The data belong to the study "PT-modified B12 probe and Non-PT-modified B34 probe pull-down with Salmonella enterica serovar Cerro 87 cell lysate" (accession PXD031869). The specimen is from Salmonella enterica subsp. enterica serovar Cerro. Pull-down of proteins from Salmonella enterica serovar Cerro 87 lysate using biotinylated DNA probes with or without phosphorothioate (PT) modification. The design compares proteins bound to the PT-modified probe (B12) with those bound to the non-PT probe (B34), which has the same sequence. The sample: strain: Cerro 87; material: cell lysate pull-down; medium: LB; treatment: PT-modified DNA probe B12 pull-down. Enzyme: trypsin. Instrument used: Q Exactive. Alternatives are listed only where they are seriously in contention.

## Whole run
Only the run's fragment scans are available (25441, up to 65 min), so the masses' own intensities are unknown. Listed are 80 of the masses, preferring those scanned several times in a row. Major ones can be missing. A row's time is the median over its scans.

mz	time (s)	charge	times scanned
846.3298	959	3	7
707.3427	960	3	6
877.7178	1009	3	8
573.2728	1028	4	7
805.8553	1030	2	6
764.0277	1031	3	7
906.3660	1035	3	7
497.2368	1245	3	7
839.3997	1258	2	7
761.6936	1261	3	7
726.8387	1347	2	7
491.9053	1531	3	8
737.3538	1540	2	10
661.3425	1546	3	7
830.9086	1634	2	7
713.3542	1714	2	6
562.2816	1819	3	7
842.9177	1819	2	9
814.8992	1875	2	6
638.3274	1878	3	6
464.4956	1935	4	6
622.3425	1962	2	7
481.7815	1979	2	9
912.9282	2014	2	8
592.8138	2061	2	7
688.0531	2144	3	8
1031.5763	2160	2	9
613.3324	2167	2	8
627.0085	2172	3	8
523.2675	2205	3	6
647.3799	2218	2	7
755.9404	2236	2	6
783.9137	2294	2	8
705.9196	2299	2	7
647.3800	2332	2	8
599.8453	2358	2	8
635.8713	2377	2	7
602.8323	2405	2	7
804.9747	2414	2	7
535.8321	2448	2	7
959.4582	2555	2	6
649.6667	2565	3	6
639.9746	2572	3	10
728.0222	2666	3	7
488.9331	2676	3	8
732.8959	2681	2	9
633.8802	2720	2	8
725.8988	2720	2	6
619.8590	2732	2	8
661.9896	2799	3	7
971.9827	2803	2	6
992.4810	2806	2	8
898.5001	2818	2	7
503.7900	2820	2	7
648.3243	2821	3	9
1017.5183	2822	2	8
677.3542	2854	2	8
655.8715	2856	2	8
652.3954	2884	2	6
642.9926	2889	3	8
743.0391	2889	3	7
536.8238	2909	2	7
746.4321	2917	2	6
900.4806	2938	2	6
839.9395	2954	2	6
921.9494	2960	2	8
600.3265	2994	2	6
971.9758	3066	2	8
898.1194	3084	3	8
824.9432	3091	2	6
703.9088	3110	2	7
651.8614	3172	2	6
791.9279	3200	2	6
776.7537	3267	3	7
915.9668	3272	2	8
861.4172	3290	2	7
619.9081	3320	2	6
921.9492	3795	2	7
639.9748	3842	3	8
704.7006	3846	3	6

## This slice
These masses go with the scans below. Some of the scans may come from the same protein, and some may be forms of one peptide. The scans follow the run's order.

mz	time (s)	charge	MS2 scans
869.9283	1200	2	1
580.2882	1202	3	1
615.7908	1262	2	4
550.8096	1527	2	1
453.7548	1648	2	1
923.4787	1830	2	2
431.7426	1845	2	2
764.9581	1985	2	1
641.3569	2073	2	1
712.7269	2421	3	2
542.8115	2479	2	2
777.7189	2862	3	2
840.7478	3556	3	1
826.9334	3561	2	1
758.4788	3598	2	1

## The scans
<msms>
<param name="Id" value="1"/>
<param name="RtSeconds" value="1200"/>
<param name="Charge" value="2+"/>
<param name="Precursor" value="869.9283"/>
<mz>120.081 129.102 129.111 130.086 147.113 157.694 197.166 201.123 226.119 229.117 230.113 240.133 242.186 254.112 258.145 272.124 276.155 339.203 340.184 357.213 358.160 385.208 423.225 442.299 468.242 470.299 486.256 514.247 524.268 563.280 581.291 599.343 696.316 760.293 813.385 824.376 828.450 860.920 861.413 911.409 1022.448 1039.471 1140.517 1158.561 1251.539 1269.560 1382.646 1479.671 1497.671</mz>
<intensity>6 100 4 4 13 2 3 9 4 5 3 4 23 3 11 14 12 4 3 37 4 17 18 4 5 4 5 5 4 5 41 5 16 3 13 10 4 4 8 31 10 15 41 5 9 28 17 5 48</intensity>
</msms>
Assignments: imm. F at 120.081, y1-H2O at 129.102, y1-NH3 at 130.086, y1 at 147.113, int(DL-CO) at 201.123, int(DL) at 229.117, int(TQ) at 230.113, b2 at 242.186, y2-H2O at 258.145, y2 at 276.155, b3-H2O at 339.203, b3-NH3 at 340.184, b3 at 357.213, int(DLE) at 358.160, y3 at 423.225, a4 at 442.299, b4 at 470.299, int(KDLE) at 486.256, y4 at 524.268, y5-H2O at 563.280, y5 at 581.291, b5 at 599.343, y6 at 696.316, y14++ at 813.385, y7 at 824.376, b7 at 828.450, p-H2O++ at 860.920, p-NH3++ at 861.413, y8 at 911.409, y9-NH3 at 1022.448, y9 at 1039.471, y10 at 1140.517, b10 at 1158.561, y11-H2O at 1251.539, y11 at 1269.560, y12 at 1382.646, y13-H2O at 1479.671, y13 at 1497.671
Proposed peptide: LKDLETQSQDGTFEK
Confidence: 0.99
Alternatives: nothing close

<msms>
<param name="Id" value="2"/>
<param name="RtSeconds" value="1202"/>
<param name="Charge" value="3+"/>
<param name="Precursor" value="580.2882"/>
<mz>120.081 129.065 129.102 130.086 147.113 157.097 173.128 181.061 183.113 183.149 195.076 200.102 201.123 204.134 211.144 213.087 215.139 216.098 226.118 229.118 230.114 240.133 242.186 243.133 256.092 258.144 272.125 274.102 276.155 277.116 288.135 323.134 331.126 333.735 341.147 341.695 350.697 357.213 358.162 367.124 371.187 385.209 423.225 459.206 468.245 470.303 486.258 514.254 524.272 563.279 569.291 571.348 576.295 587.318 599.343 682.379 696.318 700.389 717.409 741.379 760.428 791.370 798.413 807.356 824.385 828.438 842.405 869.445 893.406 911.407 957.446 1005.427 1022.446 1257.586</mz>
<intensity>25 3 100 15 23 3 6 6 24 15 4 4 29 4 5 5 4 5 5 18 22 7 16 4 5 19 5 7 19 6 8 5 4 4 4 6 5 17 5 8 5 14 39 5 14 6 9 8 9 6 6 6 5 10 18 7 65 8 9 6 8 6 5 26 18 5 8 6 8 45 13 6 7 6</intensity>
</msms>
The same neutral mass as scan 1, in a different charge state and at about the same time. Recurring here: that scan's b7, y1, y2, y3, y4, y6, y7 and y8.
Assignments: imm. F at 120.081, y1-H2O at 129.102, y1-NH3 at 130.086, y1 at 147.113, int(DL-CO) at 201.123, int(LE-CO) at 215.139, int(QS) at 216.098, int(DL) at 229.118, int(TQ) at 230.114, b2 at 242.186, int(LE) at 243.133, int(DGT-H2O) at 256.092, y2-H2O at 258.144, int(DGT) at 274.102, y2 at 276.155, int(FE) at 277.116, int(SQD) at 331.126, b6-H2O++ at 341.695, b6++ at 350.697, b3 at 357.213, int(DLE) at 358.162, y3 at 423.225, int(DLET) at 459.206, b4 at 470.303, int(KDLE) at 486.258, y4 at 524.272, y5-H2O at 563.279, a5 at 571.348, b5 at 599.343, b6-H2O at 682.379, y6 at 696.318, b6 at 700.389, y7-NH3 at 807.356, y7 at 824.385, b7 at 828.438, y8-H2O at 893.406, y8 at 911.407, y9-NH3 at 1022.446
Proposed peptide: LKDLETQSQDGTFEK
Confidence: 0.99
Alternatives: nothing close

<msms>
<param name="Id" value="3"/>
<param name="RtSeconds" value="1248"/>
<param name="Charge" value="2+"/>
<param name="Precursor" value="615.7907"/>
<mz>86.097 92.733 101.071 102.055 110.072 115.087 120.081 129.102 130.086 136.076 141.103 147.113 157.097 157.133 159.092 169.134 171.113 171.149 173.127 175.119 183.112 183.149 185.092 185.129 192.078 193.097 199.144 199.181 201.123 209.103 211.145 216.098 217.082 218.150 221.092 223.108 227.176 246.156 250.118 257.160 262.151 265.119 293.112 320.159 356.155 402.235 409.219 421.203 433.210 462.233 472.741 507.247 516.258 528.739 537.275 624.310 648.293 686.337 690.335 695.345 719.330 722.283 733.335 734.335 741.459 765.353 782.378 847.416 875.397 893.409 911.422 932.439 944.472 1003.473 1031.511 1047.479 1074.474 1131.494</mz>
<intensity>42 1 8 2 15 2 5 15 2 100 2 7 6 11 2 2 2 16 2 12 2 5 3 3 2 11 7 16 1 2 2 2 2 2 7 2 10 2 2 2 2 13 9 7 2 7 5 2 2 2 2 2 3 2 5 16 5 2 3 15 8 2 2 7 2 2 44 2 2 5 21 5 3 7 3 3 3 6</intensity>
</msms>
Assignments: imm. Q at 101.071, imm. E at 102.055, imm. F at 120.081, a2 at 129.102, imm. Y at 136.076, b2 at 157.097, y1 at 175.119, int(GY-CO) at 193.097, int(SQ) at 216.098, int(ES) at 217.082, int(GY) at 221.092, y2 at 262.151, int(YE-CO) at 265.119, int(YE) at 293.112, b3 at 320.159, y3 at 409.219, y9-H2O++ at 528.739, y4 at 537.275, y5 at 624.310, y6 at 695.345, y7-NH3 at 765.353, y7 at 782.378, y8-H2O at 893.409, y8 at 911.422, y9 at 1074.474, y10 at 1131.494
Proposed peptide: VGYESASQFSR
Confidence: 0.99
Alternatives: nothing close

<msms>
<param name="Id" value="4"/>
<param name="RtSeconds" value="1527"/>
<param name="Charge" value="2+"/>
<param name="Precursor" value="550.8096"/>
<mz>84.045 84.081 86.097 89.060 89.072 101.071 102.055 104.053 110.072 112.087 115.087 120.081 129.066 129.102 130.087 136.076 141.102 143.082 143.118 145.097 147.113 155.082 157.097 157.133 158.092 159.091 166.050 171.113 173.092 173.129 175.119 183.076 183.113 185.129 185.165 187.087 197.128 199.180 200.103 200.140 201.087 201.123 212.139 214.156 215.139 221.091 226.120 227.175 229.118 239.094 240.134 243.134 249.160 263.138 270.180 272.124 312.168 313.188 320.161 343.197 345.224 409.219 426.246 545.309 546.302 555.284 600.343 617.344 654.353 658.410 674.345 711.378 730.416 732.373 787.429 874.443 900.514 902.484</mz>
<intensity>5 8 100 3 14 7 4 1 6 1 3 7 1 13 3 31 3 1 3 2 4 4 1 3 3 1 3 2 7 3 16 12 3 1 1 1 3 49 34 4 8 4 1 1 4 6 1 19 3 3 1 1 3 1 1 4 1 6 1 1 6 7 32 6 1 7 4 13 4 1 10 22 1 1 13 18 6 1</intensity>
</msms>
Assignments: imm. E-H2O at 84.045, imm. L/I at 86.097, imm. E at 102.055, imm. R-NH3 at 112.087, int(GV-CO) at 129.102, imm. Y at 136.076, int(PG) at 155.082, int(GV) at 157.097, y1-NH3 at 158.092, y1 at 175.119, a2 at 199.180, int(VE-CO) at 201.123, int(YG) at 221.091, b2 at 227.175, int(VE) at 229.118, y3-NH3 at 312.168, int(YGV) at 320.161, y4-NH3 at 409.219, y4 at 426.246, y5 at 555.284, y6 at 654.353, y7 at 711.378, y8 at 874.443
Proposed peptide: LLYGVEPGPR
Confidence: 0.99
Alternatives: nothing close

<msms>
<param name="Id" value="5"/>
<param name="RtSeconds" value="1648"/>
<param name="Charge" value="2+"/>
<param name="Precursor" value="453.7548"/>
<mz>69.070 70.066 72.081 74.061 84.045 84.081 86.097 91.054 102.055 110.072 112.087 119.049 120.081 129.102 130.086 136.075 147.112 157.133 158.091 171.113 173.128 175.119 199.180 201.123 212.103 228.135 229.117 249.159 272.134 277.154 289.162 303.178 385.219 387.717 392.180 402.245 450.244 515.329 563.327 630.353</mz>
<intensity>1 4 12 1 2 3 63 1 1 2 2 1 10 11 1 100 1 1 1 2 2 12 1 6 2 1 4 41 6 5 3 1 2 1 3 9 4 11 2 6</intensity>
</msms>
Assignments: imm. L/I at 86.097, imm. R-NH3 at 112.087, imm. Y at 136.075, y1-NH3 at 158.091, y1 at 175.119, int(LD-CO) at 201.123, int(IN) at 228.135, int(LD) at 229.117, a2 at 249.159, y2-NH3 at 272.134, b2 at 277.154, y2 at 289.162, y3-NH3 at 385.219, b3 at 392.180, y3 at 402.245, y4 at 515.329, y5 at 630.353
Proposed peptide: YLDIINR
Confidence: 0.99
Alternatives: nothing close

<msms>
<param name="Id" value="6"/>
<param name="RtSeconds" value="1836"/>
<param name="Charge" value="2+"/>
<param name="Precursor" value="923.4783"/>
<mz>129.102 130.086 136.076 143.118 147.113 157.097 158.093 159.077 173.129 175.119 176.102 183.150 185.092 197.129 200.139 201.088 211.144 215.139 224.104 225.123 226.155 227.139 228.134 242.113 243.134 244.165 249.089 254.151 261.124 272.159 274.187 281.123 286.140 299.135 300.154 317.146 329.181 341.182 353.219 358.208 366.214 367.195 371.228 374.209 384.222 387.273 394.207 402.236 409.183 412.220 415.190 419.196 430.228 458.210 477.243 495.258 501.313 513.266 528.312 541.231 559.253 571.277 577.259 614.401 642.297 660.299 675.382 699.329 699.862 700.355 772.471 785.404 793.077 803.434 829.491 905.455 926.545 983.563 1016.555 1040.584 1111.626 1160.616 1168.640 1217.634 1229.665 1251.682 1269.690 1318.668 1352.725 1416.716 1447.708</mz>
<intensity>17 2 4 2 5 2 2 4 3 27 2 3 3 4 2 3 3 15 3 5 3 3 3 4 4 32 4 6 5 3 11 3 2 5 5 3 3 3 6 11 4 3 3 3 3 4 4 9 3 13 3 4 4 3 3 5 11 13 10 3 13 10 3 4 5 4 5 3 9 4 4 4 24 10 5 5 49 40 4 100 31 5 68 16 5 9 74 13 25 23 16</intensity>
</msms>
Assignments: none
Proposed peptide: not identified

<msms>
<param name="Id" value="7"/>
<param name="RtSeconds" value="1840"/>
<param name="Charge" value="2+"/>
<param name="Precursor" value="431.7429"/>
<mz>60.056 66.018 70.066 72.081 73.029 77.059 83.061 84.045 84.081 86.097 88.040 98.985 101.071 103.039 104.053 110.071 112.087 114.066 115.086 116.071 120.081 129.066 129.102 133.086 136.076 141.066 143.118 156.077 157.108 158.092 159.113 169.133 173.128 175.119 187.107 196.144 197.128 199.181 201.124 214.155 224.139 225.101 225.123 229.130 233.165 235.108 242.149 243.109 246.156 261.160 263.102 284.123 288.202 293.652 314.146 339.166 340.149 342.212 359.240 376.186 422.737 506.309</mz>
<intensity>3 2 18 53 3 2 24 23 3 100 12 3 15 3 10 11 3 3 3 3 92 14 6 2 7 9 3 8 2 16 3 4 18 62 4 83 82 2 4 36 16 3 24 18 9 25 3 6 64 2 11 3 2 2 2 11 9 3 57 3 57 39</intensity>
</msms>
Assignments: imm. Q-NH3 at 84.045, imm. L/I at 86.097, imm. D at 88.040, a1 at 101.071, imm. R-NH3 at 112.087, imm. F at 120.081, y1-H2O at 157.108, y1-NH3 at 158.092, y1 at 175.119, a2 at 214.155, b2-H2O at 224.139, b2-NH3 at 225.123, y2-NH3 at 229.130, int(FL-CO) at 233.165, int(DF-CO) at 235.108, b2 at 242.149, y2 at 246.156, int(FL) at 261.160, int(DF) at 263.102, b3-H2O at 339.166, b3-NH3 at 340.149, y3-NH3 at 342.212, y3 at 359.240, int(LDF) at 376.186, p-H2O++ at 422.737, y4 at 506.309
Proposed peptide: QLDFLAR
Confidence: 0.98
Alternatives: nothing close

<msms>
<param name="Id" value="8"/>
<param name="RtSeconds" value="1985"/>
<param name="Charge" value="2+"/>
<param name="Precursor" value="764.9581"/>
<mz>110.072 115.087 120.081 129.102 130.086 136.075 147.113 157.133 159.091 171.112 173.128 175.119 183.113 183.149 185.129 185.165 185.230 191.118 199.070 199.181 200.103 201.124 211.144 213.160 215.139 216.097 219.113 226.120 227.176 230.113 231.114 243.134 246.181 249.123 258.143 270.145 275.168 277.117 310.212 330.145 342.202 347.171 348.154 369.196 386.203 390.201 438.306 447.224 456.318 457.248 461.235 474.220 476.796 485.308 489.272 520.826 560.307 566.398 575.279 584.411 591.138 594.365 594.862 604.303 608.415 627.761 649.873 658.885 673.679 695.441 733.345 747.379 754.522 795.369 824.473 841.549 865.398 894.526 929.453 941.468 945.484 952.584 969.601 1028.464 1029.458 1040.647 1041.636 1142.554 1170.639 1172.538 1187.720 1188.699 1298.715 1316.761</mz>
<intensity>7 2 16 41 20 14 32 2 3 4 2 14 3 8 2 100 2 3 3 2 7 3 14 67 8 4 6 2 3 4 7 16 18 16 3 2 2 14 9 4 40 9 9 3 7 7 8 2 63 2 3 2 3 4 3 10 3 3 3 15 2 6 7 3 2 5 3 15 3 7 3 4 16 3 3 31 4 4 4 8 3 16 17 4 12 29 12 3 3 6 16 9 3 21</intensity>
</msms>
Assignments: imm. F at 120.081, y1-H2O at 129.102, y1-NH3 at 130.086, y1 at 147.113, int(GL) at 171.112, int(PL-CO) at 183.149, a2 at 185.165, int(FA-CO) at 191.118, int(AQ) at 200.103, int(PL) at 211.144, b2 at 213.160, int(IE-CO) at 215.139, int(QS) at 216.097, int(FA) at 219.113, int(IE) at 243.134, y2 at 246.181, int(EF-CO) at 249.123, int(SGL) at 258.143, int(EF) at 277.117, int(PLV) at 310.212, int(EFA-H2O) at 330.145, b3 at 342.202, int(FAQ) at 347.171, int(EFA) at 348.154, int(QSGL) at 386.203, int(IEF) at 390.201, y4-H2O at 438.306, y4 at 456.318, y9-NH3++ at 476.796, y9++ at 485.308, b4 at 489.272, y10++ at 520.826, b5 at 560.307, y5 at 584.411, y11++ at 594.365, y11++ 13C at 594.862, y12-H2O++ at 649.873, y12++ at 658.885, y7 at 754.522, y8 at 841.549, y9-NH3 at 952.584, y9 at 969.601, y10 at 1040.647, b11 at 1170.639, y11 at 1187.720, y12 at 1316.761
Proposed peptide: VIEFAQSGLKPLVK
Confidence: 0.99
Alternatives: nothing close

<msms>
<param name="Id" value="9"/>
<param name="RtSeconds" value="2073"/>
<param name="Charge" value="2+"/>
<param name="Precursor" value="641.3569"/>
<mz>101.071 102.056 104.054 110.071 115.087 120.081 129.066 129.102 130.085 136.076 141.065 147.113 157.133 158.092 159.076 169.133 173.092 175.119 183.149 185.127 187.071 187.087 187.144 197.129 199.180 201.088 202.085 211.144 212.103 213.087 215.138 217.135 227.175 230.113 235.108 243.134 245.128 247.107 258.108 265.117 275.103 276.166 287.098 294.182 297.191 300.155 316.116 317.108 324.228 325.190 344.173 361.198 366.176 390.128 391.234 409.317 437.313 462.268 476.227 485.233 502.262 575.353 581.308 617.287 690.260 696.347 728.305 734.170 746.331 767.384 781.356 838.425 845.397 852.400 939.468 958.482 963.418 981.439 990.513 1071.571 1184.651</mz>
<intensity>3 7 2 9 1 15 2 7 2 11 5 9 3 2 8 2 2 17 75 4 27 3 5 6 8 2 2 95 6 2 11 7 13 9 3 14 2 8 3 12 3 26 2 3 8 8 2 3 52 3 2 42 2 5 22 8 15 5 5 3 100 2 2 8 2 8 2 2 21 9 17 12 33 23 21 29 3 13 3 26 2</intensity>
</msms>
Assignments: imm. E at 102.056, y1-NH3 at 158.092, y1 at 175.119, a2 at 183.149, int(LL-CO) at 199.180, b2 at 211.144, int(DP) at 213.087, int(LL) at 227.175, y2 at 276.166, b3 at 324.228, a4 at 409.317, b4 at 437.313, y4-NH3 at 485.233, y4 at 502.262, y5 at 617.287, y6 at 746.331, y7 at 845.397, y8 at 958.482, y9 at 1071.571, y10 at 1184.651
Proposed peptide: PLLLVEDPETR
Confidence: 0.99
Alternatives: nothing close

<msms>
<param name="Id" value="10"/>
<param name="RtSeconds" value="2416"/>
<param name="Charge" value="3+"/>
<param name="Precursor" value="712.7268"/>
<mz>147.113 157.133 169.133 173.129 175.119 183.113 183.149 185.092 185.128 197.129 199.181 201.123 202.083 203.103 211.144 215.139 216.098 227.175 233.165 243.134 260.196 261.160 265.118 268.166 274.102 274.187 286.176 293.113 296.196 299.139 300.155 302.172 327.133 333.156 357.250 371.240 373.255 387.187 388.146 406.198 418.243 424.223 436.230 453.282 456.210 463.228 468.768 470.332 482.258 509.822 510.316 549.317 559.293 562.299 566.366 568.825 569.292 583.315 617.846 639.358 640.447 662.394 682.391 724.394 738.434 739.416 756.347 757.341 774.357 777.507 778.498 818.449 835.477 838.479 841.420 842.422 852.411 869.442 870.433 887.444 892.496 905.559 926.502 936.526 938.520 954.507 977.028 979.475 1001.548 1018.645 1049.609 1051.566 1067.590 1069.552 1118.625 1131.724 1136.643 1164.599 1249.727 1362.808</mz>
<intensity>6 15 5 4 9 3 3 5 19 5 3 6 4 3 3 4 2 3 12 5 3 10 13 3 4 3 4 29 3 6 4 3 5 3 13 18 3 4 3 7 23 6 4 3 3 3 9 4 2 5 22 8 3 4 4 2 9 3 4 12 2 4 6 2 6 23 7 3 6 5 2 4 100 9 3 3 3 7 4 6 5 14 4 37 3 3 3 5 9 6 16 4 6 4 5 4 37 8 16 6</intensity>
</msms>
Assignments: a2 at 157.133, int(PV-CO) at 169.133, int(LS-CO) at 173.129, y1 at 175.119, int(LS-H2O) at 183.113, int(TT-H2O) at 185.092, b2 at 185.128, int(PV) at 197.129, int(LL-CO) at 199.181, int(LS) at 201.123, int(NS) at 202.083, int(TT) at 203.103, int(LT) at 215.139, int(TN) at 216.098, int(LL) at 227.175, int(EL) at 243.134, b3-H2O at 268.166, int(SGE) at 274.102, y2 at 274.187, b3 at 286.176, int(GEL) at 300.155, int(SLT) at 302.172, y3 at 373.255, int(SGEL) at 387.187, int(NSGE) at 388.146, y7++ at 418.243, int(PVEH) at 463.228, y8++ at 468.768, y4 at 510.316, int(PVEHV) at 562.299, y10++ at 568.825, y5 at 639.358, b8-H2O at 756.347, b8-NH3 at 757.341, b8 at 774.357, y15++ at 818.449, y7 at 835.477, b9-H2O at 869.442, b9 at 887.444, y8 at 936.526, y9 at 1049.609, b11-H2O at 1069.552, y10-H2O at 1118.625, y10 at 1136.643, y11 at 1249.727, y12 at 1362.808
Proposed peptide: IATTNSGELLSLTPVEHVVR
Confidence: 0.99
Alternatives: nothing close

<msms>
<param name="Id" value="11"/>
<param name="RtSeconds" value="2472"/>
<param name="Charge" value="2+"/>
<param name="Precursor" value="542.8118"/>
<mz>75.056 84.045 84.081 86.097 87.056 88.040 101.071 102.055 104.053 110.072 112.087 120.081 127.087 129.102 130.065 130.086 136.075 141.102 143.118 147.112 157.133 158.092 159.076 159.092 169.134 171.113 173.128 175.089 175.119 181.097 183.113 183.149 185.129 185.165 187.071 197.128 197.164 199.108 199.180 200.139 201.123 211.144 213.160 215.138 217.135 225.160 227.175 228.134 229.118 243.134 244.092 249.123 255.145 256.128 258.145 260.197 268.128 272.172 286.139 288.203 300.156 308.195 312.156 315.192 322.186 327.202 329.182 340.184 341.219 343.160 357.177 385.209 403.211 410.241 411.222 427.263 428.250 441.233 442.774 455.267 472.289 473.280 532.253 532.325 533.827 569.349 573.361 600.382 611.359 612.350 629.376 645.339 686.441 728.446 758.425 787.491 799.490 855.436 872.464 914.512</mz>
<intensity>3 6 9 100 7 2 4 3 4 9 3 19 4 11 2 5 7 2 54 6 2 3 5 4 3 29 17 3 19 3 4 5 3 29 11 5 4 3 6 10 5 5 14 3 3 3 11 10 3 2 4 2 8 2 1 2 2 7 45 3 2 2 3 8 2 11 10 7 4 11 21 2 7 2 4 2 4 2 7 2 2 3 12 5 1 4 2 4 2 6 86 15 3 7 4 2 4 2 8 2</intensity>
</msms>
Assignments: imm. L/I at 86.097, imm. D at 88.040, imm. R-NH3 at 112.087, imm. F at 120.081, a2 at 143.118, y1-NH3 at 158.092, int(DA-CO) at 159.076, int(VP-CO) at 169.134, b2 at 171.113, y1 at 175.119, int(PL-CO) at 183.149, int(DA) at 187.071, int(VP) at 197.128, int(ID-CO) at 201.123, int(PL) at 211.144, int(ID) at 229.118, a3 at 258.145, b3-H2O at 268.128, b3 at 286.139, int(IDA) at 300.156, int(PPL) at 308.195, y5++ at 315.192, y2 at 322.186, a4 at 329.182, b4 at 357.177, int(PPLF) at 455.267, y4 at 532.325, y5-NH3 at 612.350, y5 at 629.376, y6 at 728.446, y8 at 914.512
Proposed peptide: GIDAVPPLFR
Confidence: 0.99
Alternatives: nothing close

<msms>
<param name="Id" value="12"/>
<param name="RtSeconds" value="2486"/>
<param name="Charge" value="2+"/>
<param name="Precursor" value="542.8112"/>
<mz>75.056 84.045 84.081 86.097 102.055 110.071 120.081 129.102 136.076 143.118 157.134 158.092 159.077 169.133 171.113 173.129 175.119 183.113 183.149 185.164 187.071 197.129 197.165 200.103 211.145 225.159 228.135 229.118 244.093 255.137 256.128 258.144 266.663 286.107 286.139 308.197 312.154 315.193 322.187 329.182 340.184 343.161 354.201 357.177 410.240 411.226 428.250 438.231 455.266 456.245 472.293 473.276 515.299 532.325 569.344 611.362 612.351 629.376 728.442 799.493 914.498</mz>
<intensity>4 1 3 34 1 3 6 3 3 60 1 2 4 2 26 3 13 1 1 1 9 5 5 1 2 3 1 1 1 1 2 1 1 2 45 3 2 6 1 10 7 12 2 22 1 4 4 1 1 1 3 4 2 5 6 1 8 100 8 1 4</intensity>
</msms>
The same precursor as scan 11 and at about the same time. Recurring here: scan 11's b3, b4, y1, y2, y4, y5, y5++ and y6.
Assignments: imm. L/I at 86.097, imm. F at 120.081, a2 at 143.118, y1-NH3 at 158.092, int(DA-CO) at 159.077, int(VP-CO) at 169.133, b2 at 171.113, y1 at 175.119, int(PL-CO) at 183.149, int(DA) at 187.071, int(VP) at 197.129, int(PL) at 211.145, int(ID) at 229.118, a3 at 258.144, b3 at 286.139, int(PPL) at 308.197, y5++ at 315.193, y2 at 322.187, a4 at 329.182, b4 at 357.177, a5 at 428.250, b5-H2O at 438.231, int(PPLF) at 455.266, b5 at 456.245, y4-NH3 at 515.299, y4 at 532.325, y5-NH3 at 612.351, y5 at 629.376, y6 at 728.442
Proposed peptide: GIDAVPPLFR
Confidence: 0.99
Alternatives: nothing close

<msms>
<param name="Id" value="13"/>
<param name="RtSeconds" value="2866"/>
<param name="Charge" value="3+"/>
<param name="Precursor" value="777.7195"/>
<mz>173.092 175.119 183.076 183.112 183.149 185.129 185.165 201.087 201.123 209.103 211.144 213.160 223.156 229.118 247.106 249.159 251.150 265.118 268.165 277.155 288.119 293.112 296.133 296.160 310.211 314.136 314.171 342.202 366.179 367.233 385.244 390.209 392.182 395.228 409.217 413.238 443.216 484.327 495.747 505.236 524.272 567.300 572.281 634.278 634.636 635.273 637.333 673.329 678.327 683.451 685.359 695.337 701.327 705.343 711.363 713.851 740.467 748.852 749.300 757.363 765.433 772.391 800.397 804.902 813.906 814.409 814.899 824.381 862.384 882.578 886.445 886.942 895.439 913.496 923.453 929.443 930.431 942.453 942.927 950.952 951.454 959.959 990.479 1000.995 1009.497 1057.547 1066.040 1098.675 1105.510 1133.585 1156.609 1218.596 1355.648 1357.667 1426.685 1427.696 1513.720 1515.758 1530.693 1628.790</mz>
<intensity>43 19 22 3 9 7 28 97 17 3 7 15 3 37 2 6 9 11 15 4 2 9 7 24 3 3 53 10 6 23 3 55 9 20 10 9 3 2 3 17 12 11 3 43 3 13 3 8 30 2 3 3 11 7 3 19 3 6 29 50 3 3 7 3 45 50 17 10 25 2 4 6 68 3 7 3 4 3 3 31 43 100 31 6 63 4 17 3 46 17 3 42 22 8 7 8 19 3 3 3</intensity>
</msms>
Assignments: none
Proposed peptide: unidentified

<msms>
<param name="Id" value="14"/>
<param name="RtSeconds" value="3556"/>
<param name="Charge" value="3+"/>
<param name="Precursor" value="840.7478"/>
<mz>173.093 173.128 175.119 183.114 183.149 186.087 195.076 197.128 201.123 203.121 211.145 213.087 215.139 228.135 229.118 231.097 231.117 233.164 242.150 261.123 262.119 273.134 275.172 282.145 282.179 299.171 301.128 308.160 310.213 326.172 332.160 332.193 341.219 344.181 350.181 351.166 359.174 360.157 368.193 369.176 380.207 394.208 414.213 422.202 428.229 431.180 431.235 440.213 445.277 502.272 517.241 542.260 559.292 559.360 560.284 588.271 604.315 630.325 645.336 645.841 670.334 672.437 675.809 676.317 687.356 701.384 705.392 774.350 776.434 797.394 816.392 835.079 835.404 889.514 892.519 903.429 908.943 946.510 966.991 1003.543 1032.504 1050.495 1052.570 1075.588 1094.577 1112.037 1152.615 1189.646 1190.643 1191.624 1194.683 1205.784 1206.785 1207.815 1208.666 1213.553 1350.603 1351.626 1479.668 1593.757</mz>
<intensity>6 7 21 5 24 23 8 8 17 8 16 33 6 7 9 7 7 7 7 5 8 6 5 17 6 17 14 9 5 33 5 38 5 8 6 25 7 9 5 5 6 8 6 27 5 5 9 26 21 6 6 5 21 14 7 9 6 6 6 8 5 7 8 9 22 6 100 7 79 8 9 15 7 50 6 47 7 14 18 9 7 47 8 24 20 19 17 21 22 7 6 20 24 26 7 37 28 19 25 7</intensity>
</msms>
Assignments: y1 at 175.119, b2 at 186.087, b3-NH3 at 282.145, b3 at 299.171, int(VQL) at 341.219, y7++ at 344.181, int(MVQ) at 359.174, b4-H2O at 368.193, b4-NH3 at 369.176, y4-NH3 at 414.213, y4 at 431.235, b5-NH3 at 440.213, y5 at 502.272, y10-NH3++ at 517.241, y6-NH3 at 542.260, y6 at 559.292, a6 at 560.284, b6 at 588.271, b12-H2O++ at 645.336, b12-NH3++ at 645.841, b7-NH3 at 670.334, y12++ at 675.809, y12++ 13C at 676.317, b7 at 687.356, b8-H2O at 797.394, y8 at 816.392, p-NH3+++ at 835.079, y9 at 903.429, b16-NH3++ at 908.943, y17++ at 966.991, y18++ at 1032.504, y10 at 1050.495, b11-H2O at 1152.615, y11 at 1213.553, y12 at 1350.603, y13 at 1479.668
Proposed peptide: QGLSAMVQLLEHYFSEQGAGQAR
Confidence: 0.99
Alternatives: nothing close
Likely also present: ETLFNWLAPYVAGAK (2+), giving b2 at 231.097, y3 at 275.172, y5 at 445.277, y7 at 705.392, y8 at 776.434, y9 at 889.514, y10 at 1075.588

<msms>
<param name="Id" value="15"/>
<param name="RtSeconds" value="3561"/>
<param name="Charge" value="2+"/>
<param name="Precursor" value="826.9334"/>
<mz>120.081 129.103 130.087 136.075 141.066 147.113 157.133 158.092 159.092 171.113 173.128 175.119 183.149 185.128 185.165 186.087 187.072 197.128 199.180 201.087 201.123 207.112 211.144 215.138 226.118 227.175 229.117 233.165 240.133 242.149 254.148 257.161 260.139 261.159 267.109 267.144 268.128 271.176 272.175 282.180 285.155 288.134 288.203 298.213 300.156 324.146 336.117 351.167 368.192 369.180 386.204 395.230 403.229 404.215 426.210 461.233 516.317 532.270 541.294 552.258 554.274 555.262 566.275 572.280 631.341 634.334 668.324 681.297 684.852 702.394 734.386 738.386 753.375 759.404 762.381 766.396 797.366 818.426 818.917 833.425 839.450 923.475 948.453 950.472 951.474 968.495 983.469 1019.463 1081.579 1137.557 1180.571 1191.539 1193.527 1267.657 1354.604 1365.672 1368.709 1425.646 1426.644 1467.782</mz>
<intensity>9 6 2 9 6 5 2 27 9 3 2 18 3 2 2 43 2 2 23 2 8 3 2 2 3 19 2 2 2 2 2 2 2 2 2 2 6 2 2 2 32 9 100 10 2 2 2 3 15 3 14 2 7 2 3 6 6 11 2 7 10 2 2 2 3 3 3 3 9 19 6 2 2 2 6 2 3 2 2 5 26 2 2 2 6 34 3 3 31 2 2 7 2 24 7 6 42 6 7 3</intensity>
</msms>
Assignments: a2 at 158.092, imm. W at 159.092, int(AV) at 171.113, int(VT-CO) at 173.128, y1 at 175.119, b2 at 186.087, int(VT) at 201.123, int(LD) at 229.117, a3 at 257.161, int(TW-CO) at 260.139, int(EH) at 267.109, b3-H2O at 267.144, b3-NH3 at 268.128, y2-NH3 at 271.176, b3 at 285.155, int(TW) at 288.134, y2 at 288.203, int(HW) at 324.146, b4-H2O at 368.192, b4-NH3 at 369.180, b4 at 386.204, y3 at 403.229, y4 at 516.317, y8++ at 541.294, int(HWLD) at 552.258, b5-H2O at 554.274, b5-NH3 at 555.262, int(WIEH) at 566.275, b5 at 572.280, y9++ at 634.334, y10++ at 684.852, y5 at 702.394, y11++ at 734.386, p-NH3++ at 818.426, y6 at 839.450, a8 at 923.475, y7-H2O at 950.472, b8 at 951.474, y7 at 968.495, y8 at 1081.579, b9 at 1137.557, y9 at 1267.657, b11 at 1365.672, y10 at 1368.709, y11 at 1467.782
Proposed peptide: NAVTWIEHWLDLR
Confidence: 0.99
Alternatives: nothing close

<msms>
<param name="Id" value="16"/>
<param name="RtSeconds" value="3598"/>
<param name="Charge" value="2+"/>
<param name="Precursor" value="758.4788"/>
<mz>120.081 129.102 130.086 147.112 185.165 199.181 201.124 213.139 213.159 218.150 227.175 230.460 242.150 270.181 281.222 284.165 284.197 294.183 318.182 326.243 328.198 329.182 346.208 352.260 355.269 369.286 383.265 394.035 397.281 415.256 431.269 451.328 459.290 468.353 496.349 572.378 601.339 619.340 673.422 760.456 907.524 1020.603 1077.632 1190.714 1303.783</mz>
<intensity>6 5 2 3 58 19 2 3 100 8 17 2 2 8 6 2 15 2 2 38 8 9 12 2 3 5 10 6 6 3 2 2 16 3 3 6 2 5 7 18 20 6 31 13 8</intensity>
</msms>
Assignments: imm. F at 120.081, y1-H2O at 129.102, y1-NH3 at 130.086, y1 at 147.112, a2 at 185.165, int(IL-CO) at 199.181, y2-NH3 at 201.124, b2 at 213.159, y2 at 218.150, int(IL) at 227.175, int(LQ) at 242.150, int(LLG) at 284.197, int(GLF) at 318.182, b3 at 326.243, y3-H2O at 328.198, y3-NH3 at 329.182, y3 at 346.208, int(ILLG) at 397.281, int(STLL) at 415.256, y4 at 459.290, a5 at 468.353, b5 at 496.349, y5 at 572.378, y6 at 673.422, y7 at 760.456, y8 at 907.524, y9 at 1020.603, y10 at 1077.632, y11 at 1190.714
Proposed peptide: VILLGLFSTLLQAK
Confidence: 0.99
Alternatives: nothing close

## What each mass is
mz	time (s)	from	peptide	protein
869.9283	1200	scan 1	LKDLETQSQDGTFEK	rpsB
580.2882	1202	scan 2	LKDLETQSQDGTFEK	rpsB
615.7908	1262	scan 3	VGYESASQFSR	AraC family transcriptional regulator (A0A2T9QB87)
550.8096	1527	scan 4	LLYGVEPGPR	AraC family transcriptional regulator (A0A2T9QB87)
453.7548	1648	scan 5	YLDIINR	ATP-dependent endonuclease (A0A2T9QAS6)
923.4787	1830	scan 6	unlabelled	-
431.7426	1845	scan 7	QLDFLAR	ATP-dependent endonuclease (A0A2T9QAS6)
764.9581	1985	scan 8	VIEFAQSGLKPLVK	ATP-dependent endonuclease (A0A2T9QAS6)
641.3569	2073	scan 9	PLLLVEDPETR	ATP-dependent endonuclease (A0A2T9QAS6)
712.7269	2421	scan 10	IATTNSGELLSLTPVEHVVR	ATP-dependent endonuclease (A0A2T9QAS6)
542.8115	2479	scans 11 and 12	GIDAVPPLFR	ATP-dependent endonuclease (A0A2T9QAS6)
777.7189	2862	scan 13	unlabelled	-
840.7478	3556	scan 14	QGLSAMVQLLEHYFSEQGAGQAR	ATP-dependent endonuclease (A0A2T9QAS6)
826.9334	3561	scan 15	NAVTWIEHWLDLR	xerC
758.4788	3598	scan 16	VILLGLFSTLLQAK	ATP-dependent endonuclease (A0A2T9QAS6)

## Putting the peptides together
- Scans 3 and 4: 2 peptides of AraC family transcriptional regulator (A6E75_08720, A0A2T9QB87). These scans cover residues 39-48 and 272-282 of its 305 residues.
- Scans 5, 7, 8, 9, 10, 11, 12, 14 and 16: 8 peptides of ATP-dependent endonuclease (A6E75_13420, A0A2T9QAS6). These scans cover residues 185-191, 207-229, 246-252, 264-277, 288-298, 319-338, 411-424 and 528-537 of its 552 residues.